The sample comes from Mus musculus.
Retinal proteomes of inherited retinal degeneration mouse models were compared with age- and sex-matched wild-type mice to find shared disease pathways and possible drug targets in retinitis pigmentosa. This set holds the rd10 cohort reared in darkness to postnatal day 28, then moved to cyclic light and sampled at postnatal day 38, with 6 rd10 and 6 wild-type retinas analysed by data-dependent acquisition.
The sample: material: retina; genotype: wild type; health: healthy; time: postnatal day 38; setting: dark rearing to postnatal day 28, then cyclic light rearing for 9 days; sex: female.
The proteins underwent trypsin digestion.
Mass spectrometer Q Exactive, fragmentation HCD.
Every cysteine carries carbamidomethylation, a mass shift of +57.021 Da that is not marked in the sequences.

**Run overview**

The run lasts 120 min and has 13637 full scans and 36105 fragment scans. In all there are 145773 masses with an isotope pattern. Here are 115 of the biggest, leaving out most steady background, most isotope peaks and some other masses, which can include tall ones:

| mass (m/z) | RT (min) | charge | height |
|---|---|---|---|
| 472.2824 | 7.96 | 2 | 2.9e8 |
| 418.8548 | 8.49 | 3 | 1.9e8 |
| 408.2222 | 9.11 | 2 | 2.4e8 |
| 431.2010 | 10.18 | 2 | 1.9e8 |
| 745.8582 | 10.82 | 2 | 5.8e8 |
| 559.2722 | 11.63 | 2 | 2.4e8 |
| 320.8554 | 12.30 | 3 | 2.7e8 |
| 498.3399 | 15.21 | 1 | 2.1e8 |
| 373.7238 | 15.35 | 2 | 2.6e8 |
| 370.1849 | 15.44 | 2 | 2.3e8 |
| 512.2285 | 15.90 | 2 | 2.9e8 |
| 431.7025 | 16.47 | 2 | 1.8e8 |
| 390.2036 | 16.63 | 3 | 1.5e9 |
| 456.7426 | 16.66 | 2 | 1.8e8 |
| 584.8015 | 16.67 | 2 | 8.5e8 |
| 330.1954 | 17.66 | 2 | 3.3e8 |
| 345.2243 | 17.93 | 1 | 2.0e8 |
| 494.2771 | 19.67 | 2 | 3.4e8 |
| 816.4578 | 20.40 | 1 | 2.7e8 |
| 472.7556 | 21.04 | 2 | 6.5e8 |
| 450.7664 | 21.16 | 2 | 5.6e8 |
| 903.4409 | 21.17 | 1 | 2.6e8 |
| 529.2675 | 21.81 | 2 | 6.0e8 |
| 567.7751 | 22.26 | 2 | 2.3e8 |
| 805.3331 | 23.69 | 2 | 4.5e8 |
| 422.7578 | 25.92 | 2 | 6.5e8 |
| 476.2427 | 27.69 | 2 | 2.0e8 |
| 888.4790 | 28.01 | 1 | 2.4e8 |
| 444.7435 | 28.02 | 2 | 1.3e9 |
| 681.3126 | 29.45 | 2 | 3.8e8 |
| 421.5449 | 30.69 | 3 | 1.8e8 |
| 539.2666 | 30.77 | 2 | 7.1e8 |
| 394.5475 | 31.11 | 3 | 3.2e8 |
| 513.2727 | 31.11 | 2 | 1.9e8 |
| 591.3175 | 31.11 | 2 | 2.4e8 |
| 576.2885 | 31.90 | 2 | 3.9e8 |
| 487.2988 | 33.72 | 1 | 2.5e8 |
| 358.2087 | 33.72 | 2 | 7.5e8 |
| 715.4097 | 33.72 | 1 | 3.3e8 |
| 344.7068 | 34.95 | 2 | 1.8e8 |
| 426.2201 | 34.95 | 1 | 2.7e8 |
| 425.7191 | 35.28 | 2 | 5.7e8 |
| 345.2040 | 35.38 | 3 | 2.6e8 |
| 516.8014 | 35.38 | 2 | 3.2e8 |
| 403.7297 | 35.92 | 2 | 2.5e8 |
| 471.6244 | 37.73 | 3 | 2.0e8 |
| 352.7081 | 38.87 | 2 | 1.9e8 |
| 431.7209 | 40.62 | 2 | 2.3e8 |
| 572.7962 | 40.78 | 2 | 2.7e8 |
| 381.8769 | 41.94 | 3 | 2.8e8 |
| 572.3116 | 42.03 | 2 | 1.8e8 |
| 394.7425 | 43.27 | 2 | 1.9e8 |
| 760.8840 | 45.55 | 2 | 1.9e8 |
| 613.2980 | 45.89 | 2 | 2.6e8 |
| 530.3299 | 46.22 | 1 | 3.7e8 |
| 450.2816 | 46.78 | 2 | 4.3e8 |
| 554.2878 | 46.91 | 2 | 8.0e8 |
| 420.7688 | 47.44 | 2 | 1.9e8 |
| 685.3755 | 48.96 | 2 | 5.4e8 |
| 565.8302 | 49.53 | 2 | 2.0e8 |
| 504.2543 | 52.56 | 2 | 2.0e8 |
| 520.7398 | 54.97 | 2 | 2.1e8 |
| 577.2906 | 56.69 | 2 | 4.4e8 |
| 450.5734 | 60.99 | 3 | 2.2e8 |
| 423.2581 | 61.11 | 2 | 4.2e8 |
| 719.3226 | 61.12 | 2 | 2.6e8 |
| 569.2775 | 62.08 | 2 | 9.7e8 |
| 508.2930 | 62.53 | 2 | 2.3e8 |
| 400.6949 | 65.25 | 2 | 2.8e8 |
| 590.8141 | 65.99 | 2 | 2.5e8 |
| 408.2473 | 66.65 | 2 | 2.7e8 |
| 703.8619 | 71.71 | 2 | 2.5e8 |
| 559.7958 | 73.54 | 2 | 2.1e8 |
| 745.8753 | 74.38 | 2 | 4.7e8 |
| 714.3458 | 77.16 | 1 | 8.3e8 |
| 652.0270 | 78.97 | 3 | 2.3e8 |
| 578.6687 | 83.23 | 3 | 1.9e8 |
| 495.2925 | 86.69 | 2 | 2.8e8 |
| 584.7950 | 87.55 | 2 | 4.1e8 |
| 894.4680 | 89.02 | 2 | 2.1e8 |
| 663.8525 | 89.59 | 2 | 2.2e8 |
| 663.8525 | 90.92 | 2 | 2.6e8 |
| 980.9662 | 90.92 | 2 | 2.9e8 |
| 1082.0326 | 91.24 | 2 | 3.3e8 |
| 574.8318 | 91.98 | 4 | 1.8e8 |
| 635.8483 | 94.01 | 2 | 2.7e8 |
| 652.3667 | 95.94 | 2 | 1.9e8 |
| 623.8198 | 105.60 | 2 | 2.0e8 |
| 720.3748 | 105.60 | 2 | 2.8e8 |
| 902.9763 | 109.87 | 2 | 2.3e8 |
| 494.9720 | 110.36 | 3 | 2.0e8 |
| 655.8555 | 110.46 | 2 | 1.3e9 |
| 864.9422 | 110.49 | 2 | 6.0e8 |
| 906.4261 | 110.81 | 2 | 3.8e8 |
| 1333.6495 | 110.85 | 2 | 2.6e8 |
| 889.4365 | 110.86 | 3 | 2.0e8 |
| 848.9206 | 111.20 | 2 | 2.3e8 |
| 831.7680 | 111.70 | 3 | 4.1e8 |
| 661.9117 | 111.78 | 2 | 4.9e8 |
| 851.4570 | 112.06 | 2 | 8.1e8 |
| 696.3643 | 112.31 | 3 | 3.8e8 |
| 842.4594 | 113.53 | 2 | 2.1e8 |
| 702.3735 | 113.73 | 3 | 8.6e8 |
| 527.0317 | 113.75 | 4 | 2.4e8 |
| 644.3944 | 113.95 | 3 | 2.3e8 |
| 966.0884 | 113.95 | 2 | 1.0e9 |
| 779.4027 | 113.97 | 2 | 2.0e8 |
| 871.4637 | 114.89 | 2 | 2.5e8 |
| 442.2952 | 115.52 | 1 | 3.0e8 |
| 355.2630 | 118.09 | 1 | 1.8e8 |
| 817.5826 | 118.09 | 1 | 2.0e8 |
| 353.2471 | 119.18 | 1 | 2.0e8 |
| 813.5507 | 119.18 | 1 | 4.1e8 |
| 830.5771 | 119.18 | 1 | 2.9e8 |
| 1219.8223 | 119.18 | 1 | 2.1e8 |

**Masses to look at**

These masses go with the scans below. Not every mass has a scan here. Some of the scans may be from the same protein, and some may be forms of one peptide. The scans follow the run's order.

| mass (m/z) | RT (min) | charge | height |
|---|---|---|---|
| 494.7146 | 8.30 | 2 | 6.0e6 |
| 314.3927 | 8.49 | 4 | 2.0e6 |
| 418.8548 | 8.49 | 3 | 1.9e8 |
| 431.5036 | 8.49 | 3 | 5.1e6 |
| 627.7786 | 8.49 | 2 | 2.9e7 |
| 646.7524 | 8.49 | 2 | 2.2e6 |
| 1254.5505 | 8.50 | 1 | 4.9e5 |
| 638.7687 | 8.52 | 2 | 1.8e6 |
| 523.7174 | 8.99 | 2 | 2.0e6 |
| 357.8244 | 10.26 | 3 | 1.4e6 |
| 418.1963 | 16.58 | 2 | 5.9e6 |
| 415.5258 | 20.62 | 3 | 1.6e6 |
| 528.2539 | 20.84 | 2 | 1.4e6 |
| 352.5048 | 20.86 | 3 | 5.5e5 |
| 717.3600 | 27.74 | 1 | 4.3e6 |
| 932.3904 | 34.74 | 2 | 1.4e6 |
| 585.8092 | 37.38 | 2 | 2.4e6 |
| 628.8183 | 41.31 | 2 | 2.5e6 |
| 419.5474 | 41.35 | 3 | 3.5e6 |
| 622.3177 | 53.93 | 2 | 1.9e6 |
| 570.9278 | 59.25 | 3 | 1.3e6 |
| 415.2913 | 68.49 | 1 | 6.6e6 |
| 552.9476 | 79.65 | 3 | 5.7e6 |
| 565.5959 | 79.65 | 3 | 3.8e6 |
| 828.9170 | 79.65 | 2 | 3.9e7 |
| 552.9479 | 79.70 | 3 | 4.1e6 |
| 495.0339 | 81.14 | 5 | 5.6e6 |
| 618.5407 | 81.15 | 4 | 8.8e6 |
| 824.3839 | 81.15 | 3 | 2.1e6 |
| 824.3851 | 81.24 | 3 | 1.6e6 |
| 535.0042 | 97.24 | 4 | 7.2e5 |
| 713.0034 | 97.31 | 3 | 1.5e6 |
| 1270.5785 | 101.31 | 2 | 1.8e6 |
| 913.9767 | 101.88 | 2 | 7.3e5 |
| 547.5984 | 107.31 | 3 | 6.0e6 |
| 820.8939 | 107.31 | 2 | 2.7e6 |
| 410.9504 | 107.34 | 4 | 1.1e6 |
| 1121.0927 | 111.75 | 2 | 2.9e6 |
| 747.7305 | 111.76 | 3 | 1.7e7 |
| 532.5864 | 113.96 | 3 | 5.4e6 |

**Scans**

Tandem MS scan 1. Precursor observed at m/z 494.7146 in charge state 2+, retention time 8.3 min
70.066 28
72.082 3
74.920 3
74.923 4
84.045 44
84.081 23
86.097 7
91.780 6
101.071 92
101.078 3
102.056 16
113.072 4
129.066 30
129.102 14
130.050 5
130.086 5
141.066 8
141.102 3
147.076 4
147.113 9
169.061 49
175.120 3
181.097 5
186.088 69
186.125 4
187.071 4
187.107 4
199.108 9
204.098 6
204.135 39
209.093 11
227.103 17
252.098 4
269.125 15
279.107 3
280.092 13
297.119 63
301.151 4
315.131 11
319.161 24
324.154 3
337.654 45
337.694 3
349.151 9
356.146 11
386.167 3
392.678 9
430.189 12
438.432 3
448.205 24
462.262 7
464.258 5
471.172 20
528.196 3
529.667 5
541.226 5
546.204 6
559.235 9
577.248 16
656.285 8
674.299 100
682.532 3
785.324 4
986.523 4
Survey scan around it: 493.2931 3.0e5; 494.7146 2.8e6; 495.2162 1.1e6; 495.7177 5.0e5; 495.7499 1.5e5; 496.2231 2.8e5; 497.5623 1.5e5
Leading candidate: EGQPEEDGK
P(correct): 0.99
Protein: High mobility group nucleosome-binding domain-containing protein 5 (Hmgn5, Q9JL35)
Annotation:
y6	674.299
immonium Q	101.071
internal GQ	186.088
b3-H2O	297.119
b2-H2O	169.061
y6^2	337.654
immonium E-H2O	84.045
y2	204.135
immonium P	70.066
y4	448.205
y3	319.161
immonium K-NH3	84.081
internal PEED	471.172
internal PE	227.103
y5	577.248
a1	102.056
y1-H2O	129.102
y8^2	430.189
b3	315.131
internal PEE	356.146
internal PE-H2O	209.093
y1	147.113
y7-H2O^2	392.678
y5-H2O	559.235
internal PE-CO	199.108
y6-H2O	656.285
y1-NH3	130.086
b5	541.226
y2-H2O	186.125
y3-H2O	301.151
y2-NH3	187.107
y7-NH3	785.324
b2	187.071
internal PEEDG	528.196

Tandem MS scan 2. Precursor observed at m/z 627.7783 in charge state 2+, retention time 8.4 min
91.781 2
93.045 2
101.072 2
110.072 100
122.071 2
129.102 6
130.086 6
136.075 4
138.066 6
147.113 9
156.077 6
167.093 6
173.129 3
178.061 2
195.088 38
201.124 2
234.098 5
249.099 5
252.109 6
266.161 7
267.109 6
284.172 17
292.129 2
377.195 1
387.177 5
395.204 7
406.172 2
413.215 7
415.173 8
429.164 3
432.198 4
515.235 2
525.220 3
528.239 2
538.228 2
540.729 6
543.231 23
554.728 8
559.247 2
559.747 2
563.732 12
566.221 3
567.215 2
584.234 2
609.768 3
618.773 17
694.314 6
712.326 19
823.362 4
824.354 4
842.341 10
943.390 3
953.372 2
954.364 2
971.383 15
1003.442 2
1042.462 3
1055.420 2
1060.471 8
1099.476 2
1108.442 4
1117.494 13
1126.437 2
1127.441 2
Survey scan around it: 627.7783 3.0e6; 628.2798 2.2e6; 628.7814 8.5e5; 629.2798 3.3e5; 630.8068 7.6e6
Leading candidate: HGGYQPSDEHK
P(correct): 0.99
Protein: Creatine kinase B-type (Ckb, Q04447)
Annotation:
immonium H	110.072
b2	195.088
b5	543.231
y6	712.326
y2	284.172
precursor-H2O^2	618.773
b9	971.383
y10	1117.494
b8	842.341
y1	147.113
b4	415.173
b10^2	554.728
y9	1060.471
y3	413.215
y3-H2O	395.204
y2-H2O	266.161
y1-H2O	129.102
y6-H2O	694.314
internal EH	267.109
b3	252.109
a2	167.093
y1-NH3	130.086
a4	387.177
b3-H2O	234.098
internal EH-H2O	249.099
immonium Y	136.075
y7-NH3	823.362
b10	1108.442
internal PSDEH	566.221
y9-H2O	1042.462
b5-H2O	525.220
internal PSDE	429.164
a9	943.390
a5	515.235
y8	1003.442
y10^2 13C	559.747
immonium Q	101.072
y10^2	559.247
y4	528.239
internal GGYQ	406.172
y10-H2O	1099.476
b9-NH3	954.364
internal YQ	292.129
b9-H2O	953.372

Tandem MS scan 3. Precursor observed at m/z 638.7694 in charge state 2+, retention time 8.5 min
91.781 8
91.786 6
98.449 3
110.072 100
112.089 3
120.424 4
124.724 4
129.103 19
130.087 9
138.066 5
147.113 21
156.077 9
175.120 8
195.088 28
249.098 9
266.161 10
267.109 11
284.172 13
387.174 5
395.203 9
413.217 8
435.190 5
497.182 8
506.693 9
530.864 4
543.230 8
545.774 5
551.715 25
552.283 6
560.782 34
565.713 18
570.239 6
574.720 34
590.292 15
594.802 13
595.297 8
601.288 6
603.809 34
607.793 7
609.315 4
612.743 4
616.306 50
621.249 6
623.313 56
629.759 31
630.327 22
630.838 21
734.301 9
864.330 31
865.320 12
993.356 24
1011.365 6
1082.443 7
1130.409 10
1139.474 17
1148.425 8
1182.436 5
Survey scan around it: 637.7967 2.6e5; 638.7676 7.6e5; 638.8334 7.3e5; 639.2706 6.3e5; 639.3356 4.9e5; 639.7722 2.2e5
Against scan 2, this peptide measures about 21.98 Da heavier. The peaks in common include that scan's b2, b5, y1, y2 and y3. Moved by the same mass, divided by the ion's charge: scan 2's b8 to 864.330, b9 to 993.356, b10 to 1130.409, b10^2 to 565.713, y6 to 734.301.
Leading candidate: HGGYQPSDEHK and a sodium ion in place of a proton (+21.982 Da), position not fixed by the fragments
P(correct): 0.90
Protein: Creatine kinase B-type (Ckb, Q04447)
Annotation:
immonium H	110.072
precursor-H2O^2	629.759
b8	864.330
b2	195.088
b9	993.356
y1	147.113
y1-H2O	129.103
b10^2	565.713
y10	1139.474
y2	284.172
internal EH	267.109
y2-H2O	266.161
b10	1130.409
internal EH-H2O	249.098
y3-H2O	395.203
y1-NH3	130.087
y6	734.301
b9^2	497.182
y3	413.217
b5	543.230
y9	1082.443
y10^2	570.239

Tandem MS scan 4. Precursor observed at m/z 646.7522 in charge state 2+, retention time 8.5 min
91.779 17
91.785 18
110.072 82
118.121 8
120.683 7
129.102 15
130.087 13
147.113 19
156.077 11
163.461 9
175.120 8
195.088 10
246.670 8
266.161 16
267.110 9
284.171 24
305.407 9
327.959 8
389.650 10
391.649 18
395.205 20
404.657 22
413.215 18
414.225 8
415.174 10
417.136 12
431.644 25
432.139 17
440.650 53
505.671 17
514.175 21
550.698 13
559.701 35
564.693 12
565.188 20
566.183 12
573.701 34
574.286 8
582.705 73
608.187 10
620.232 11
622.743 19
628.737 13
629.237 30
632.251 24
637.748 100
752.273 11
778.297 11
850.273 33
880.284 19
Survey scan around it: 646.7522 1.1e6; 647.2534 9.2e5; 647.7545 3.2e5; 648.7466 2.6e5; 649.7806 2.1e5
Compared with scan 2, this peptide measures about 37.95 Da heavier. The peaks in common include scan 2's b2, b4, y1, y2 and y3. Shifted by that mass, divided by the ion's charge: that scan's b8 to 880.284, b10^2 to 573.701, y4 to 566.183.
Leading candidate: HGGYQPSDEHK, carrying a calcium ion in place of two protons (+37.947 Da) at an undetermined site
P(correct): 0.90
Protein: Creatine kinase B-type (Ckb, Q04447)
Annotation:
precursor-H2O^2	637.748
immonium H	110.072
b8^2	440.650
b10^2	573.701
b8-H2O^2	431.644
y2	284.171
b10-NH3^2	565.188
y3-H2O	395.205
b8	880.284
y1	147.113
y3	413.215
b8-NH3^2	432.139
y2-H2O	266.161
y1-H2O	129.102
y1-NH3	130.087
b10-H2O^2	564.693
y4	566.183
b2	195.088
b4	415.174
internal EH	267.110

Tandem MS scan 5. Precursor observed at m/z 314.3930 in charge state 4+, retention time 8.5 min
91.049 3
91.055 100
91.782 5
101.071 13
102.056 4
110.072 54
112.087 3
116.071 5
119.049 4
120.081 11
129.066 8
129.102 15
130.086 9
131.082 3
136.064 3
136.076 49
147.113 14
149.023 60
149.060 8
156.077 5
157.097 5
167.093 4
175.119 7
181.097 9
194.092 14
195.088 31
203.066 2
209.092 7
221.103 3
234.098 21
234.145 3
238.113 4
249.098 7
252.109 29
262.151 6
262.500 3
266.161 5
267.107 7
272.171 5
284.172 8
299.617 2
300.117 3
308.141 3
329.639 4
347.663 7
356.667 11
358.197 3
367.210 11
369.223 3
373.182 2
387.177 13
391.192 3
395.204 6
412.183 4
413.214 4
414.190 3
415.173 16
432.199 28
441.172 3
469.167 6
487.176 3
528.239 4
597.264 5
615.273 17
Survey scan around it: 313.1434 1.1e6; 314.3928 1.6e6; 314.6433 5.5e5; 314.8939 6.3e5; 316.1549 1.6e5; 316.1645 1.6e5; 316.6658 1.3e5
The same neutral mass as scan 2, at another charge and at about the same time. Shared peaks include that scan's b2, b3, b4, y1, y2, y3 and y4.
Leading candidate: HGGYQPSDEHK
P(correct): 0.99
Protein: Creatine kinase B-type (Ckb, Q04447)
Annotation:
immonium H	110.072
immonium Y	136.076
b2	195.088
b3	252.109
b3-H2O	234.098
y5	615.273
b4	415.173
y1-H2O	129.102
y1	147.113
a4	387.177
immonium Q	101.071
y6^2	356.667
y1-NH3	130.086
y2	284.172
internal EH-H2O	249.098
y6-H2O^2	347.663
internal EH	267.107
internal SDEH	469.167
y3-H2O	395.204
y5-H2O	597.264
y2-H2O	266.161
y6^3	238.113
y4	528.239
y7-NH3^2	412.183
y3	413.214
immonium E	102.056
a2	167.093
internal PSD	300.117
y5^2	308.141
internal SD	203.066

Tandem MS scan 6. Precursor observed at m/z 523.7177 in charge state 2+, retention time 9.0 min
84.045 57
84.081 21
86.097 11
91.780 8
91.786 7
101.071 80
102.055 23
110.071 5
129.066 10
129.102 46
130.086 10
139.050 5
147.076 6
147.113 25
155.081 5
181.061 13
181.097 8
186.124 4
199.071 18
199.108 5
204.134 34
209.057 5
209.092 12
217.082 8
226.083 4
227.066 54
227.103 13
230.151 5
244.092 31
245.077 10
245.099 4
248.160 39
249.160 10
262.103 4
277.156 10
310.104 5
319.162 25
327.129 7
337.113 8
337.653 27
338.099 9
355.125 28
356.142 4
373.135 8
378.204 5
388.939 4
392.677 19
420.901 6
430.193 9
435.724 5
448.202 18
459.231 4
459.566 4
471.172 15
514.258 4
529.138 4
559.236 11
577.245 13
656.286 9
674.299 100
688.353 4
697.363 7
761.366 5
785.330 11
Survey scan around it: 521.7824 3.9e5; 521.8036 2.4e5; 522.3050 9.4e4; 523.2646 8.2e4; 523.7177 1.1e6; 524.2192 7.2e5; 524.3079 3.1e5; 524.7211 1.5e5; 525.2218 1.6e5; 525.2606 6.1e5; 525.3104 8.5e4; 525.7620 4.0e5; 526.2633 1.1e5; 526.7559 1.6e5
Leading candidate: EDQPEEDGK
P(correct): 0.99
Protein: High mobility group nucleosome-binding domain-containing protein 5 (Hmgn5, Q9JL35)
Annotation:
y6	674.299
immonium Q	101.071
immonium E-H2O	84.045
b2-H2O	227.066
y1-H2O	129.102
y2	204.134
internal DQ	244.092
b3-H2O	355.125
y6^2	337.653
y3	319.162
y1	147.113
a1	102.055
immonium K-NH3	84.081
y7-H2O^2	392.677
y4	448.202
internal PEED	471.172
y5	577.245
internal PE	227.103
internal PE-H2O	209.092
y5-H2O	559.236
y7-NH3	785.330
y1-NH3	130.086
b2	245.077
y4-H2O	430.193
y6-H2O	656.286
b3	373.135
a2	217.082
internal PE-CO	199.108
internal PEE	356.142
y2-H2O	186.124

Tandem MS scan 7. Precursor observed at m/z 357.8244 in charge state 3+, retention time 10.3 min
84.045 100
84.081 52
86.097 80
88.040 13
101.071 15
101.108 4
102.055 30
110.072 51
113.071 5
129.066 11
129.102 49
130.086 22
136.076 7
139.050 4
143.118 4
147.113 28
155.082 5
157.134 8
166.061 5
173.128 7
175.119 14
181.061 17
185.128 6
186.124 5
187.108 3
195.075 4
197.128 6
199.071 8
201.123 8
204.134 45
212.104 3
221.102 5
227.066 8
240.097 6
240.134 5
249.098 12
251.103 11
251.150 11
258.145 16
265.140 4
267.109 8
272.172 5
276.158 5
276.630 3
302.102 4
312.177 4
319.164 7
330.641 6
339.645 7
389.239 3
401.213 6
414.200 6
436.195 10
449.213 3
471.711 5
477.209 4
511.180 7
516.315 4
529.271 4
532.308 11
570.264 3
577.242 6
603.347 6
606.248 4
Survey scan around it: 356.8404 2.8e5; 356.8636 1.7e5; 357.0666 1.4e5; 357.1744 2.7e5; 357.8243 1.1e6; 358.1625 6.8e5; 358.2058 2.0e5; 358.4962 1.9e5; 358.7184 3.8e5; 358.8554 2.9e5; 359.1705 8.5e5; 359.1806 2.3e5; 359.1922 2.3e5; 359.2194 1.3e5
Leading candidate: EDLHEEDGK
P(correct): 0.99
Protein: High mobility group nucleosome-binding domain-containing protein 5 (Hmgn5, Q9JL35)
Annotation:
immonium E-H2O	84.045
immonium L/I	86.097
immonium K-NH3	84.081
immonium H	110.072
y1-H2O	129.102
y2	204.134
a1	102.055
y1	147.113
y1-NH3	130.086
immonium D	88.040
b2-H2O	227.066
internal HEED	511.180
y3	319.164
y7^2	414.200
y5	577.242
y8^2	471.711
y2-H2O	186.124
b4-H2O	477.209
immonium K	101.108
b5-H2O	606.248
y2-NH3	187.108

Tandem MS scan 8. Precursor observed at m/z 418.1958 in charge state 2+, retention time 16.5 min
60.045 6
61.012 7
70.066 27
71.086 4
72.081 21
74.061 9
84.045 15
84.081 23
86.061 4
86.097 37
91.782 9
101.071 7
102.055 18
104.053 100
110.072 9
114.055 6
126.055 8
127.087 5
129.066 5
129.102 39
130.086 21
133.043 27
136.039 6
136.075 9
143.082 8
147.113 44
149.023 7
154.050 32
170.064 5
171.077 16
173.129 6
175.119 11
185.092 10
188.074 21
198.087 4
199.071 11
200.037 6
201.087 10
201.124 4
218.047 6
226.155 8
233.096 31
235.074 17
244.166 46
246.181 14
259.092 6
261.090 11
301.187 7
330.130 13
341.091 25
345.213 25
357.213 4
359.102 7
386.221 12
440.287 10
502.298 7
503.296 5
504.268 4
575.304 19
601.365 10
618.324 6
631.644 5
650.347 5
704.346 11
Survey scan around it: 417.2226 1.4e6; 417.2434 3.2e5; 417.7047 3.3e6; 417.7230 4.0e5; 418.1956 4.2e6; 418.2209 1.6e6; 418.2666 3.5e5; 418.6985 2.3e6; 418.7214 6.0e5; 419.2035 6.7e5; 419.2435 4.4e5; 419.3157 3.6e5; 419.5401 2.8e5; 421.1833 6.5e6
Leading candidate: MEAEEVK
P(correct): 0.99
Protein: High mobility group nucleosome-binding domain-containing protein 5 (Hmgn5, Q9JL35)
Annotation:
immonium M	104.053
y1	147.113
y1-H2O	129.102
a2	233.096
immonium K-NH3	84.081
y1-NH3	130.086
immonium V	72.081
y5	575.304
immonium E	102.055
immonium E-H2O	84.045
y2	246.181
internal EAE	330.130
y6	704.346
b2	261.090
y3-H2O	357.213
y4	504.268

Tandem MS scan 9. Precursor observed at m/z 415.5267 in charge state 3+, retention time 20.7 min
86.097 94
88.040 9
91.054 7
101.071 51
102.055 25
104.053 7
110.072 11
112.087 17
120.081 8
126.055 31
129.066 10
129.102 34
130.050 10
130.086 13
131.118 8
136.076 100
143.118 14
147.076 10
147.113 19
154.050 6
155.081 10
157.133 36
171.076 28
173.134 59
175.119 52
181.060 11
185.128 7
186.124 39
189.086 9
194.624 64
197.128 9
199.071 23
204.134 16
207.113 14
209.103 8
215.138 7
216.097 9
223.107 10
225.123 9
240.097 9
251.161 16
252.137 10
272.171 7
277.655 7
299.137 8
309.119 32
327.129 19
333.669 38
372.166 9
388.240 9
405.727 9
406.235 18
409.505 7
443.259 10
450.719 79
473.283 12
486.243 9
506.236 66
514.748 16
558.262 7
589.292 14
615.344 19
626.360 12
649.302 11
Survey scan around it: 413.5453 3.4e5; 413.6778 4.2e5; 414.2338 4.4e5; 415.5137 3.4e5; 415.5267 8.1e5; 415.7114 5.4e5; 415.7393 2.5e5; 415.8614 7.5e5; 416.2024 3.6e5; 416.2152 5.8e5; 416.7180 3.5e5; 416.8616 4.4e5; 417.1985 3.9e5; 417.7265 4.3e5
Leading candidate: ESQAYYDGRR
P(correct): 0.99
Protein: Major prion protein (Prnp, P04925)
Annotation:
immonium Y	136.076
y7^2	450.719
y8-NH3^2	506.236
y3^2	194.624
y1	175.119
immonium Q	101.071
y5^2	333.669
a1	102.055
b2-H2O	199.071
b3-H2O	327.129
immonium R-NH3	112.087
y8^2	514.748
y5-NH3	649.302
y4^2	252.137
y4-NH3	486.243
y3	388.240
immonium D	88.040
a2	189.086
y9^2	558.262

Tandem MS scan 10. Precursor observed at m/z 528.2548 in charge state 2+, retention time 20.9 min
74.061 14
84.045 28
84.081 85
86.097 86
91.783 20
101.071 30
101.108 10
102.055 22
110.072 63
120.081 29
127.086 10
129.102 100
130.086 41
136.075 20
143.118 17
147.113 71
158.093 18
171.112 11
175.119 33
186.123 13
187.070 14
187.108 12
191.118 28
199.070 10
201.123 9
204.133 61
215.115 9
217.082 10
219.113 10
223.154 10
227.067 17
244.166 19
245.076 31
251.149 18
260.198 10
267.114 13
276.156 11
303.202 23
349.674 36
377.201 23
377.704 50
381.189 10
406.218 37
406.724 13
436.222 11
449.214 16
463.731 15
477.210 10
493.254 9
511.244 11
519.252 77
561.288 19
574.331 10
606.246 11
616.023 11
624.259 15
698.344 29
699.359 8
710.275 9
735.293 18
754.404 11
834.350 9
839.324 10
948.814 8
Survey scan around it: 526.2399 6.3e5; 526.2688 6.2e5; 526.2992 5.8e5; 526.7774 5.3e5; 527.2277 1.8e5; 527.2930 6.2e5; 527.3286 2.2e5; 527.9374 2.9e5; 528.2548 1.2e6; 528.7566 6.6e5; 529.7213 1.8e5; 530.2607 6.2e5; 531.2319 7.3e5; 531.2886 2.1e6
Leading candidate: EDLHEEVGK
P(correct): 0.99
Protein: High mobility group nucleosome-binding domain-containing protein 5 (Hmgn5, Q9JL35)
Annotation:
y1-H2O	129.102
immonium L/I	86.097
immonium K-NH3	84.081
y1	147.113
immonium H	110.072
y2	204.133
y1-NH3	130.086
y7^2	406.218
y6^2	349.674
b2	245.076
y6	698.344
immonium E-H2O	84.045
y3	303.202
a1	102.055
y5	561.288
b6-H2O	735.293
internal LH	251.149
b2-H2O	227.067
y8^2	463.731
b5	624.259
y2-H2O	186.123
y2-NH3	187.108
b5-H2O	606.246
b4-H2O	477.210
immonium K	101.108
internal LH-CO	223.154
a2	217.082

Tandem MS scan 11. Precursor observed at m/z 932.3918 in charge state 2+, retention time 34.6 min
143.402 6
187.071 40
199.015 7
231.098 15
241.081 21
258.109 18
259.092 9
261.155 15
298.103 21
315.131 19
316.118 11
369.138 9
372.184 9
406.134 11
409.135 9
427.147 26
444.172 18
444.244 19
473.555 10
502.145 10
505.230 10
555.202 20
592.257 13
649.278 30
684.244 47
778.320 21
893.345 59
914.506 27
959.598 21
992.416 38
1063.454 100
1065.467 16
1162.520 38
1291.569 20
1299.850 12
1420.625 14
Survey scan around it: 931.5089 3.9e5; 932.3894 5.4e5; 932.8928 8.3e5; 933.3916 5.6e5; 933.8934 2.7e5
Leading candidate: EEGEQEVAVDEGSDENK
P(correct): 0.99
Protein: High mobility group nucleosome-binding domain-containing protein 5 (Hmgn5, Q9JL35)
Annotation:
y10	1063.454
y8	893.345
b6-H2O	684.244
internal EG	187.071
y11	1162.520
y9	992.416
y6	649.278
b4-H2O	427.147
y7	778.320
b3-H2O	298.103
b2-H2O	241.081
b5-H2O	555.202
y12	1291.569
internal GEQ	315.131
internal EQ	258.109
internal EGEQ	444.172
y2	261.155
a2	231.098
y5	592.257
y4	505.230
b2	259.092
y3-H2O	372.184

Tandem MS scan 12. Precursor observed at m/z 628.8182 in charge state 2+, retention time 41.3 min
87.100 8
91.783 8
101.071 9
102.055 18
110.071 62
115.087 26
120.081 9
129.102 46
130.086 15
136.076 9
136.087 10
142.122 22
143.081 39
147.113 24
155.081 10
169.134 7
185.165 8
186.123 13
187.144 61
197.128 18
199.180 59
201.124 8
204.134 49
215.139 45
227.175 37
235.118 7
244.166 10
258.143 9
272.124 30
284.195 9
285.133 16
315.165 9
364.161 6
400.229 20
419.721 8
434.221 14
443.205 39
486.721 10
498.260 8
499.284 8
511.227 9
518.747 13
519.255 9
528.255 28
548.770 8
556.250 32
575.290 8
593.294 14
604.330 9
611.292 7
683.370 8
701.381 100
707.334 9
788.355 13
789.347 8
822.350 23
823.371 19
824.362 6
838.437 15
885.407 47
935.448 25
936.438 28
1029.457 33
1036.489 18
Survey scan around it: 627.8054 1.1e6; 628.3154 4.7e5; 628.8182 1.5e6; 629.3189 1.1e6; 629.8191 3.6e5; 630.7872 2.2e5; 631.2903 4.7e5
Leading candidate: AAEFHPGLTEGK
P(correct): 0.99
Protein: Microtubule-associated protein (Map4, E9PZ43)
Annotation:
y7	701.381
immonium H	110.071
y2	204.134
y1-H2O	129.102
b2	143.081
b5	556.250
b3	272.124
a5	528.255
a2	115.087
y1	147.113
immonium E	102.055
y8	838.437
y1-NH3	130.086
y11^2	593.294
y4	434.221
y2-H2O	186.123
immonium F	120.081
internal EFHP	511.227
y3-H2O	315.165
y6	604.330
y10-H2O^2	548.770
y7-H2O	683.370
y8^2	419.721

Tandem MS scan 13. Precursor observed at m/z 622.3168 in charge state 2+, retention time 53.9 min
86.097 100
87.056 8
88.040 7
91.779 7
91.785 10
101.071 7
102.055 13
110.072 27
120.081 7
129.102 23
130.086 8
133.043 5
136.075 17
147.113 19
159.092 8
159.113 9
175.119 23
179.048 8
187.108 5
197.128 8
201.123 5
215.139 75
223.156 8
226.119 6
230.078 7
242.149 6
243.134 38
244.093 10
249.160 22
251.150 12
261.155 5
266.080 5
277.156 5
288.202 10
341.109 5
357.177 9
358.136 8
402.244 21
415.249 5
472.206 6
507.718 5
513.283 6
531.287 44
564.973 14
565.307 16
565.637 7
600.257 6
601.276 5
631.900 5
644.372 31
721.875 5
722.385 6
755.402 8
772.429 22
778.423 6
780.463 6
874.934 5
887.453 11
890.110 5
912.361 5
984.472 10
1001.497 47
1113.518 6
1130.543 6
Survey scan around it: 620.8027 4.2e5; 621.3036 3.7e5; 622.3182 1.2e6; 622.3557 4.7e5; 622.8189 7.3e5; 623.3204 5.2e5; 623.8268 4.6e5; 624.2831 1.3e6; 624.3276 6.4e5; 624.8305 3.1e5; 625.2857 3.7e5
Leading candidate: LENDQIENLR
P(correct): 0.99
Protein: Methionine--tRNA ligase, cytoplasmic (Mars1, Q68FL6)
Annotation:
immonium L/I	86.097
a2	215.139
y8	1001.497
y4	531.287
b2	243.134
y5	644.372
y1	175.119
y6	772.429
y3	402.244
immonium E	102.055
y7	887.453
y2	288.202
y8-NH3	984.472
internal EN	244.093
b3	357.177
internal NDQ	358.136
y6-NH3	755.402
immonium N	87.056
immonium D	88.040
internal ND	230.078
immonium Q	101.071
b4	472.206
y4-H2O	513.283
y9-NH3	1113.518
internal QI	242.149
b5	600.257
y9	1130.543

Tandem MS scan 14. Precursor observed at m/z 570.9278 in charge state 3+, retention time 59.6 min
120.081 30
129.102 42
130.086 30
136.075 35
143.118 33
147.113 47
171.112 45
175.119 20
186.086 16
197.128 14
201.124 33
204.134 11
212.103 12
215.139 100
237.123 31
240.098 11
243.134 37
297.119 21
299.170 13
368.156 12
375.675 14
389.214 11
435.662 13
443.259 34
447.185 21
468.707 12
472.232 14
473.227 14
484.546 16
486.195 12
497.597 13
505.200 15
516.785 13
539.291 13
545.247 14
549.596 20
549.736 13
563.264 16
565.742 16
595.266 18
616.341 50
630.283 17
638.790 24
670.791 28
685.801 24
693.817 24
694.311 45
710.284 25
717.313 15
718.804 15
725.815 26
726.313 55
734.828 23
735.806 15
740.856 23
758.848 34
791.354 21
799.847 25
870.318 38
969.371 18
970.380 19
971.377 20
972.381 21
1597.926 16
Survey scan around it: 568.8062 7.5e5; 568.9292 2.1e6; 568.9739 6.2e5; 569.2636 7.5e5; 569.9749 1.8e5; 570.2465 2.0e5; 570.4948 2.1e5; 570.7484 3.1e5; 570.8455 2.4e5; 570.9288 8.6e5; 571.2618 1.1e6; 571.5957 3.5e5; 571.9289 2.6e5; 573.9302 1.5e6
Leading candidate: LEQGQAIDDLM(+15.99)PAQK with a calcium ion in place of two protons (+37.947 Da); the site is not settled
P(correct): 0.40
Alternatives: none of these, probability 0.60
Protein: Creatine kinase B-type (Ckb, Q04447), if the peptide is right
Annotation:
a2	215.139
y13-NH3^2	726.313
y1	147.113
y1-H2O	129.102
b2	243.134
y4	443.259
y1-NH3	130.086
y12^2	670.791
y13-H2O^2	725.815
y12-CH4SO^2	638.790
y13^2	734.828
y8 13C	972.381
precursor-CH4SO^3	549.596
y8	971.377
y8^2	486.195

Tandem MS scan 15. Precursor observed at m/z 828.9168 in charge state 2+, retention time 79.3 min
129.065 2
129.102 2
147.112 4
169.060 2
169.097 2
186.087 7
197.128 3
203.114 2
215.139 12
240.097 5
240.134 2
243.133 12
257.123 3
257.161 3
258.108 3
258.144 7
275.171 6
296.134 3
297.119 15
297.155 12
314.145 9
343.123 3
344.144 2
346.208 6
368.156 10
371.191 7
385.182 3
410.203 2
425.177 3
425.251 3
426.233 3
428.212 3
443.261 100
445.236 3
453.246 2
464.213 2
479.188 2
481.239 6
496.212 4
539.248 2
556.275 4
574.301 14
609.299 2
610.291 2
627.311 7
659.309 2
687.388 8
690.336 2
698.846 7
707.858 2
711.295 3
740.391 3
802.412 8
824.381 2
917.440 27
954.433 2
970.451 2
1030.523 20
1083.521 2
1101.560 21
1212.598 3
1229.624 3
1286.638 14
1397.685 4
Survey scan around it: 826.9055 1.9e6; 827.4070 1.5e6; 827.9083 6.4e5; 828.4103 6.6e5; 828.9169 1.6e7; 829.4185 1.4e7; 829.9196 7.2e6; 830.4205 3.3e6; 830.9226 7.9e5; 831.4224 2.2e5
Leading candidate: LEQGQAIDDLMPAQK
P(correct): 0.99
Protein: Creatine kinase B-type (Ckb, Q04447)
Annotation:
y4	443.261
y8	917.440
y10	1101.560
y9	1030.523
y12	1286.638
y5	574.301
b2	243.133
a2	215.139
internal PAQ	297.155
internal QGQ	314.145
y7	802.412
y6	687.388
b3	371.191
y13-H2O^2	698.846
internal QG	186.087
b6	627.311
y2-NH3	258.144
y2	275.171
y3	346.208
internal EQ-H2O	240.097
b5	556.275
y13-NH3	1397.685
y1	147.112
y11-NH3	1212.598
internal EQ	258.108
y2-H2O	257.161
internal QGQA	385.182
b4	428.212
y4-H2O	425.251
y11	1229.624
b7	740.391
internal GQA	257.123
y4-NH3	426.233
b6-NH3	610.291
b6-H2O	609.299
b9	970.451
internal PA	169.097
b10	1083.521
internal IDD	344.144
y1-H2O	129.102
y13^2	707.858
b5-NH3	539.248
b4-H2O	410.203

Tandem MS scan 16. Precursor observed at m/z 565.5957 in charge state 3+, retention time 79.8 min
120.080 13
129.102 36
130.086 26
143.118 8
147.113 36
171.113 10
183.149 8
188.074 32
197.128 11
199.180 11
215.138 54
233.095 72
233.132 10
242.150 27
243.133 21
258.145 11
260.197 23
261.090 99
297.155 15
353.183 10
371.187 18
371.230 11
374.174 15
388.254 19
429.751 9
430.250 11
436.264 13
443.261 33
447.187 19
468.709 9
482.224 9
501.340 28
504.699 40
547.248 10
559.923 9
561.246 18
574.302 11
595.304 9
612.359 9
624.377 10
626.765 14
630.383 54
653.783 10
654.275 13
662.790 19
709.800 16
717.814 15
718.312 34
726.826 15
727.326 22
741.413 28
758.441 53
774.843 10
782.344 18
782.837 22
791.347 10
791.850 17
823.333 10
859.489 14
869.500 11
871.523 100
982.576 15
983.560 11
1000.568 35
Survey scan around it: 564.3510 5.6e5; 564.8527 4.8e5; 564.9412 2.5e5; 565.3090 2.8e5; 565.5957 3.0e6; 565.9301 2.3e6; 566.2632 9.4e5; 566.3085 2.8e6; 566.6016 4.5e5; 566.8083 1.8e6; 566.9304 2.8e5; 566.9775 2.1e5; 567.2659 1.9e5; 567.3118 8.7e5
Leading candidate: LEQGQAIDDLMPAQK plus a calcium ion in place of two protons (+37.947 Da), site not determined
P(correct): 0.40
Alternatives: none of these, probability 0.60
Protein: Creatine kinase B-type (Ckb, Q04447), if the peptide is right
Annotation:
a2	215.138
y1	147.113
y1-H2O	129.102
y13-NH3^2	718.312
y4	443.261
y1-NH3	130.086
y13^2 13C	727.326
y14-NH3^2	782.837
b2	243.133
y12^2	662.790
y10-H2O^2	561.246
y14-H2O^2	782.344
b3	371.187
y14^2 13C	791.850
internal PAQ	297.155
y13^2	726.826
y13-H2O^2	717.814
y2-NH3	258.145
y5	574.302
b3-H2O	353.183
y14^2	791.347
precursor-NH3^3	559.923

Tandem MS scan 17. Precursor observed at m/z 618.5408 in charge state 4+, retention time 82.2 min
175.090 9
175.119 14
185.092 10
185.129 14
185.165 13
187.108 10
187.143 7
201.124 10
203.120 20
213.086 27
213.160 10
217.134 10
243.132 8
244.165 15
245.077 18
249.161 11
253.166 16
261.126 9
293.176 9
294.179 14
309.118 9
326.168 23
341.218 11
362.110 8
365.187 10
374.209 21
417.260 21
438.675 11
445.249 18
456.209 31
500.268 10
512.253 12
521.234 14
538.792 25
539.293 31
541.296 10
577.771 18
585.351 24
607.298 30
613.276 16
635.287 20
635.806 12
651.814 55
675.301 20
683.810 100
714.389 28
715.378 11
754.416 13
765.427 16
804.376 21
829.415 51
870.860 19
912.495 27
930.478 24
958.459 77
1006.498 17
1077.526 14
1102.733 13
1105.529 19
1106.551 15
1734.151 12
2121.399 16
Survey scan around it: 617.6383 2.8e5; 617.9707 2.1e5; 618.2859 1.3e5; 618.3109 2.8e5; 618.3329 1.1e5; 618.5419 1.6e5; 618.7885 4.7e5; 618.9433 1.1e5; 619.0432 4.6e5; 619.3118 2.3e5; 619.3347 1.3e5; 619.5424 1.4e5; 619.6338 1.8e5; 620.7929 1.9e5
Leading candidate: LRFPAEDEFPDLSSHNNHM(+15.99)AK
P(correct): 0.99
Protein: Creatine kinase B-type (Ckb, Q04447)
Annotation:
y12^2	683.810
b8	958.459
y12-CH4SO^2	651.814
b7	829.415
y12^3	456.209
b6	714.389
internal PD	213.086
b5	585.351
internal PDL	326.168
b3	417.260
y12-NH3^2	675.301
y11^2	635.287
b9	1105.529
y15-NH3^2	870.860
y10^2	577.771
internal ED	245.077
b2-NH3	253.166
y9^2	521.234
y2-NH3	201.124
internal PD-CO	185.092
y3	365.187
b5^2	293.176

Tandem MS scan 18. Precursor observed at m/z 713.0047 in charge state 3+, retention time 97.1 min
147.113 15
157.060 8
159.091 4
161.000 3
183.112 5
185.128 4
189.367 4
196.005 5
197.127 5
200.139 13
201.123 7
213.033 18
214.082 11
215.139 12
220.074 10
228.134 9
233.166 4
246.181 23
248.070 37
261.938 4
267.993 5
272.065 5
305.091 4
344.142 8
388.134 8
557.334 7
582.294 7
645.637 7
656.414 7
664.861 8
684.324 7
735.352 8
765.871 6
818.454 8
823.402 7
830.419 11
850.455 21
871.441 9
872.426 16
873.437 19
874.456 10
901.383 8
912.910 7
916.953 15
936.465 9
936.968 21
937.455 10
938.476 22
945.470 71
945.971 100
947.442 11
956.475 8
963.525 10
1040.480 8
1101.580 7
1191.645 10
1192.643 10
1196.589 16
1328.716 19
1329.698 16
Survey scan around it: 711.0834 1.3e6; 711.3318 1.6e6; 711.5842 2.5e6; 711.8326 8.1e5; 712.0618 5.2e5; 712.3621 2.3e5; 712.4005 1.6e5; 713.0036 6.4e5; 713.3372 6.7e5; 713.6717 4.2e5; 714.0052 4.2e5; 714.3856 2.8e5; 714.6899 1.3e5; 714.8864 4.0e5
Leading candidate: SCGSSCAVHDLIFWRDVK
P(correct): 0.99
Protein: Isoform 3 of Reticulon-3 (Rtn3, Q9ES97-3)
Annotation:
y16^2 13C	945.971
y16^2	945.470
b2	248.070
y2	246.181
y16-NH3^2	936.968
y6	850.455
y14^2	873.437
y10	1328.716
y1	147.113
y15^2	916.953
y9 13C	1192.643
y9	1191.645
a2	220.074
y7	963.525
y16-H2O^2	936.465
y10^2	664.861
b3	305.091
immonium W	159.091

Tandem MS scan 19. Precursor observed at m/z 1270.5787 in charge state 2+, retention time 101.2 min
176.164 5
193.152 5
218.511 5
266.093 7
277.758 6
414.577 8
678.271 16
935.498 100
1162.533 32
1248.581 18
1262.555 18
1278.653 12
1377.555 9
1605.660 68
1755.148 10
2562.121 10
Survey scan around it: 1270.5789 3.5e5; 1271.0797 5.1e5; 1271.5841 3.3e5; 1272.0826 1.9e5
Leading candidate: TDLNPDNLQGGDDLDPNYVLSSR with a sodium ion in place of a proton (+21.982 Da) (unlocalised)
P(correct): 0.40
Alternatives: none of these, probability 0.60
Protein: Creatine kinase B-type (Ckb, Q04447), if the peptide is right
Annotation:
y8	935.498
b15	1605.660
b6	678.271
y11	1278.653
b13	1377.555

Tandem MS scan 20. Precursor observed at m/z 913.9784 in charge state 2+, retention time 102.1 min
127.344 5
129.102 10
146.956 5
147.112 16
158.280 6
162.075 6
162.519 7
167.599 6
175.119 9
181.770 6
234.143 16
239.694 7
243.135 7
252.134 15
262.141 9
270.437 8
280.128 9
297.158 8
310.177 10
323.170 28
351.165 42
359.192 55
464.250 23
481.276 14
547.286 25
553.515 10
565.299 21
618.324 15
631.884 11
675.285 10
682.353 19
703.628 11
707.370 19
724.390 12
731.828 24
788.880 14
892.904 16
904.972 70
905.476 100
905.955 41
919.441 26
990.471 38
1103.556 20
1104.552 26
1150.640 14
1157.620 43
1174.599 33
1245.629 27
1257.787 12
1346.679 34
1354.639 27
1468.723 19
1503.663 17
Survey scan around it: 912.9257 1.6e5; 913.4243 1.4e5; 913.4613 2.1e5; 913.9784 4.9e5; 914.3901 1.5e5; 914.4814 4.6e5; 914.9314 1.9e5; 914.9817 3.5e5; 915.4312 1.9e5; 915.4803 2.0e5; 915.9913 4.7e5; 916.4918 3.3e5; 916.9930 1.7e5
Leading candidate: QPAALTAALAAEDEQLSK
P(correct): 0.99
Protein: Microtubule-associated protein (Map4, E9PZ43)
Annotation:
precursor-H2O^2 13C	905.476
precursor-H2O^2	904.972
b4-NH3	351.165
y9	990.471
y13	1346.679
y11	1174.599
y12	1245.629
y10 13C	1104.552
y8	919.441
b5-NH3	464.250
b6-NH3	565.299
y10	1103.556
b8-NH3	707.370
y1	147.112
y2	234.143
b5	481.276
b8	724.390
y1-H2O	129.102
b3-NH3	280.128
b3	297.158

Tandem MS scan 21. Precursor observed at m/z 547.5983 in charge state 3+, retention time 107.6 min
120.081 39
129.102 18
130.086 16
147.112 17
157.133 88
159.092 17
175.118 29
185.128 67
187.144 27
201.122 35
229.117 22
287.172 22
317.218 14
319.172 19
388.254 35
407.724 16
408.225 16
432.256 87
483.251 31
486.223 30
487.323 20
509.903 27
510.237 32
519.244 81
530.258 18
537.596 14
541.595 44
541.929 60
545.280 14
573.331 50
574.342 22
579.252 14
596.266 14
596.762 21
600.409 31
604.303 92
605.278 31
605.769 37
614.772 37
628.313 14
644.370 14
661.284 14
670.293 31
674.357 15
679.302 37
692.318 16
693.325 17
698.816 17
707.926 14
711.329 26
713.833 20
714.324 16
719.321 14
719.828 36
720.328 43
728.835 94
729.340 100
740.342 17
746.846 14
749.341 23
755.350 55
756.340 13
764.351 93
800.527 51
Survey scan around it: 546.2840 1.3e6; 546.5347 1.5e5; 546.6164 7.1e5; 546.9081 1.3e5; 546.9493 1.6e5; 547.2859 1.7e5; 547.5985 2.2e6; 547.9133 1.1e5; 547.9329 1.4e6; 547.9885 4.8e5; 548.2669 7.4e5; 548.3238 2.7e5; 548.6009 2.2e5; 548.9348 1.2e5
Leading candidate: LAVEALSSLDGDLSGR with a calcium ion in place of two protons (+37.947 Da); the site is not settled
P(correct): 0.90
Protein: Creatine kinase B-type (Ckb, Q04447)
Annotation:
y14^2 13C	729.340
y14^2	728.835
y15^2	764.351
y6	604.303
a2	157.133
y4	432.256
b2	185.128
precursor-NH3^3	541.929
y15-H2O^2	755.350
precursor-H2O^3	541.595
y14-NH3^2	720.328
y13^2	679.302
y12^2	614.772
y12-H2O^2	605.769
y14-H2O^2	719.828
internal LS	201.122
y15^3 13C	510.237
y13-H2O^2	670.293
y14^3	486.223
y1	175.118
y15^3	509.903
internal VE	229.117
y3	319.172
y5-NH3	530.258
y11^2	579.252

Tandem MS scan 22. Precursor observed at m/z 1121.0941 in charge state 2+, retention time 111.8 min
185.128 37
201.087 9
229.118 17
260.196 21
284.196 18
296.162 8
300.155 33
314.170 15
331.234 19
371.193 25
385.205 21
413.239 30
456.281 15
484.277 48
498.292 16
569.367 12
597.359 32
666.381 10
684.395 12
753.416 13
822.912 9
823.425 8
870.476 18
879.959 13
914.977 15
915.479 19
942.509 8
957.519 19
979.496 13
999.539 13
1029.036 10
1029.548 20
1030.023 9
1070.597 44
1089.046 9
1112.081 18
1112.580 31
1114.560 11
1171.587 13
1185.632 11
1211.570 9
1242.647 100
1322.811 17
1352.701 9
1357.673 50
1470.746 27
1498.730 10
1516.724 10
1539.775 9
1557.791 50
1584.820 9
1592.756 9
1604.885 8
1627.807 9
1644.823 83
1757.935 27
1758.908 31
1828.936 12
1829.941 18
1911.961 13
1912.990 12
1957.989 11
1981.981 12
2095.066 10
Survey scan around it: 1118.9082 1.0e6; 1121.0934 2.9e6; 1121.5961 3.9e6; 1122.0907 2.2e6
Against scan 21, this peptide measures about 600.40 Da heavier. Shared peaks include that scan's b2. Shifted by that mass, divided by the ion's charge: scan 21's y12^2 to 914.977 (y17^2 here), y13^2 to 979.496 (y18^2 here), y14^2 to 1029.036 (y19^2 here).
Leading candidate: LAVEALSSLDGDLSGRYYALK
P(correct): 0.99
Protein: Creatine kinase B-type (Ckb, Q04447)
Annotation:
y11	1242.647
y15	1644.823
y14	1557.791
y12	1357.673
b5	484.277
y9	1070.597
b2	185.128
internal AVE	300.155
b6	597.359
precursor-NH3^2	1112.580
b4	413.239
y13	1470.746
internal AVEA	371.193
y2	260.196
y8	957.519
y3	331.234
y17^2 13C	915.479
b3	284.196
y17 13C	1829.941
y7	870.476
precursor-H2O^2	1112.081
internal VE	229.118
a5	456.281
internal EAL	314.170
y17^2	914.977
b12	1171.587
y18^2	979.496
b10	999.539
b8-H2O	753.416
b7	684.395
y17	1828.936
a6	569.367
b19	1981.981
y10	1185.632
y18	1957.989
b7-H2O	666.381
b20	2095.066
y19^2	1029.036
y15-NH3	1627.807
y15^2	822.912
internal EA	201.087
y14-H2O	1539.775
b16	1584.820
internal EAL-H2O	296.162

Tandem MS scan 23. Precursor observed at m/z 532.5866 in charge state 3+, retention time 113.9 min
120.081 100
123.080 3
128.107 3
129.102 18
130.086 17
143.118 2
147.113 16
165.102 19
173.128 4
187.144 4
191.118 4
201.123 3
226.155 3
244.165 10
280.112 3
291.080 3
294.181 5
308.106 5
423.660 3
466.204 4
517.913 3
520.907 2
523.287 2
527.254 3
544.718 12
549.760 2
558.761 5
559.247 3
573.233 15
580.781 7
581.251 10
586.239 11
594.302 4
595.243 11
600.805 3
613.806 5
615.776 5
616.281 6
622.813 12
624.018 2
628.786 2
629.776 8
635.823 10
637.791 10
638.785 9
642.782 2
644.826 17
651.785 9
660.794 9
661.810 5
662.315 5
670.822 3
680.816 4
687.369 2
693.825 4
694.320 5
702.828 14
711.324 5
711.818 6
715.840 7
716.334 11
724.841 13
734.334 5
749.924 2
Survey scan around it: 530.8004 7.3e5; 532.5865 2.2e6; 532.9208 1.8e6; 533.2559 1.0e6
Leading candidate: FCTGLTQIETLFK with a calcium ion in place of two protons (+37.947 Da) (unlocalised)
P(correct): 0.40
Alternatives: none of these, probability 0.60
Protein: Creatine kinase B-type (Ckb, Q04447), if the peptide is right
Annotation:
immonium F	120.081
y1-H2O	129.102
y11^2	644.826
y1-NH3	130.086
y1	147.113
y12^2	724.841
y12-NH3^2	716.334
y11-H2O^2	635.823
y12-H2O^2	715.840
y2	294.181
b2	308.106
y10^2	594.302
a2	280.112

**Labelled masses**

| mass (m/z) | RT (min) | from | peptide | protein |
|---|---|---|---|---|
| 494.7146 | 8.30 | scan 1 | EGQPEEDGK | Hmgn5 |
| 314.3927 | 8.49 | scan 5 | HGGYQPSDEHK | Ckb |
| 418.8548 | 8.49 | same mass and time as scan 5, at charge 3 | HGGYQPSDEHK | Ckb |
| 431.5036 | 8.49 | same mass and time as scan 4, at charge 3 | HGGYQPSDEHK, carrying a calcium ion in place of two protons (+37.947 Da) at an undetermined site | Ckb |
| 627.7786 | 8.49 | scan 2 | HGGYQPSDEHK | Ckb |
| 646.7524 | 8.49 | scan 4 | HGGYQPSDEHK with a calcium ion in place of two protons (+37.947 Da) (unlocalised) | Ckb |
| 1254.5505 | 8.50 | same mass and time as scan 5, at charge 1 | HGGYQPSDEHK | Ckb |
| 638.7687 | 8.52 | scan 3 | HGGYQPSDEHK and a sodium ion in place of a proton (+21.982 Da), position not fixed by the fragments | Ckb |
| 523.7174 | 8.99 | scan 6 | EDQPEEDGK | Hmgn5 |
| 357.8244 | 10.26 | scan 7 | EDLHEEDGK | Hmgn5 |
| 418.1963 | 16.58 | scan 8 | MEAEEVK | Hmgn5 |
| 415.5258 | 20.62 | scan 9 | ESQAYYDGRR | Prnp |
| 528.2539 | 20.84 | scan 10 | EDLHEEVGK | Hmgn5 |
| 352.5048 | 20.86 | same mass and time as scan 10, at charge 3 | EDLHEEVGK | Hmgn5 |
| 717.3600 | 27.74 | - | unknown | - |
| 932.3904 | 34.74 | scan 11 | EEGEQEVAVDEGSDENK | Hmgn5 |
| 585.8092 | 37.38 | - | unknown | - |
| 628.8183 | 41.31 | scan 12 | AAEFHPGLTEGK | Map4 |
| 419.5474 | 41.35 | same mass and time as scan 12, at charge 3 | AAEFHPGLTEGK | Map4 |
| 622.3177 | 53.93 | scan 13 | LENDQIENLR | Mars1 |
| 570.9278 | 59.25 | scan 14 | LEQGQAIDDLM(+15.99)PAQK + a calcium ion in place of two protons (+37.947 Da) (site open) (only a guess) | Ckb, if the peptide is right |
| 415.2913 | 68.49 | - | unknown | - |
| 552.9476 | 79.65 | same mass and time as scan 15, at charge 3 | LEQGQAIDDLMPAQK | Ckb |
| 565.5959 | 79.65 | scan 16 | LEQGQAIDDLMPAQK with a calcium ion in place of two protons (+37.947 Da) (unlocalised) (only a guess) | Ckb, if the peptide is right |
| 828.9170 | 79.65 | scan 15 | LEQGQAIDDLMPAQK | Ckb |
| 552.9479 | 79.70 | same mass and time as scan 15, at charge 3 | LEQGQAIDDLMPAQK | Ckb |
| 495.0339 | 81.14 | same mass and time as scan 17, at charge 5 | LRFPAEDEFPDLSSHNNHM(+15.99)AK | Ckb |
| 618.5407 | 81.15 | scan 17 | LRFPAEDEFPDLSSHNNHM(+15.99)AK | Ckb |
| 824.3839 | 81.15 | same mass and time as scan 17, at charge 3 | LRFPAEDEFPDLSSHNNHM(+15.99)AK | Ckb |
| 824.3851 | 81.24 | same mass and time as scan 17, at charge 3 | LRFPAEDEFPDLSSHNNHM(+15.99)AK | Ckb |
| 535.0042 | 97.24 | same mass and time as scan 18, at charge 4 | SCGSSCAVHDLIFWRDVK | Rtn3 |
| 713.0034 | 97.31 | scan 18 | SCGSSCAVHDLIFWRDVK | Rtn3 |
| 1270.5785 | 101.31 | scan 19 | TDLNPDNLQGGDDLDPNYVLSSR + a sodium ion in place of a proton (+21.982 Da) (site open) (only a guess) | Ckb, if the peptide is right |
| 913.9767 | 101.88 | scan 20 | QPAALTAALAAEDEQLSK | Map4 |
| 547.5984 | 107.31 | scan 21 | LAVEALSSLDGDLSGR with a calcium ion in place of two protons (+37.947 Da); the site is not settled | Ckb |
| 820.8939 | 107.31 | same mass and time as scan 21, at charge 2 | LAVEALSSLDGDLSGR and a calcium ion in place of two protons (+37.947 Da), position not fixed by the fragments | Ckb |
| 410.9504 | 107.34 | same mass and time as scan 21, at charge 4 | LAVEALSSLDGDLSGR plus a calcium ion in place of two protons (+37.947 Da), site not determined | Ckb |
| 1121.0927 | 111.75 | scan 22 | LAVEALSSLDGDLSGRYYALK | Ckb |
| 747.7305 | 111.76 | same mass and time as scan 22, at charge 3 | LAVEALSSLDGDLSGRYYALK | Ckb |
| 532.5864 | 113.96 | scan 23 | FCTGLTQIETLFK with a calcium ion in place of two protons (+37.947 Da); the site is not settled (only a guess) | Ckb, if the peptide is right |

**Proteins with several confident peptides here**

- Scans 1, 6, 7, 8, 10 and 11: 6 peptides of High mobility group nucleosome-binding domain-containing protein 5 (Hmgn5, Q9JL35). These scans cover residues 92-98, 237-263, 318-326 and 364-380 of its 406 residues.
- Scans 2, 3, 4, 5, 15, 17, 21 and 22: 5 peptides of Creatine kinase B-type (Ckb, Q04447). These scans cover residues 12-32, 97-107, 157-177 and 367-381 of its 381 residues. Scans 14, 16, 19 and 23 may belong here too.
- Scans 12 and 20: 2 peptides of Microtubule-associated protein (Map4, E9PZ43). These scans cover residues 7-24 and 130-141 of its 933 residues.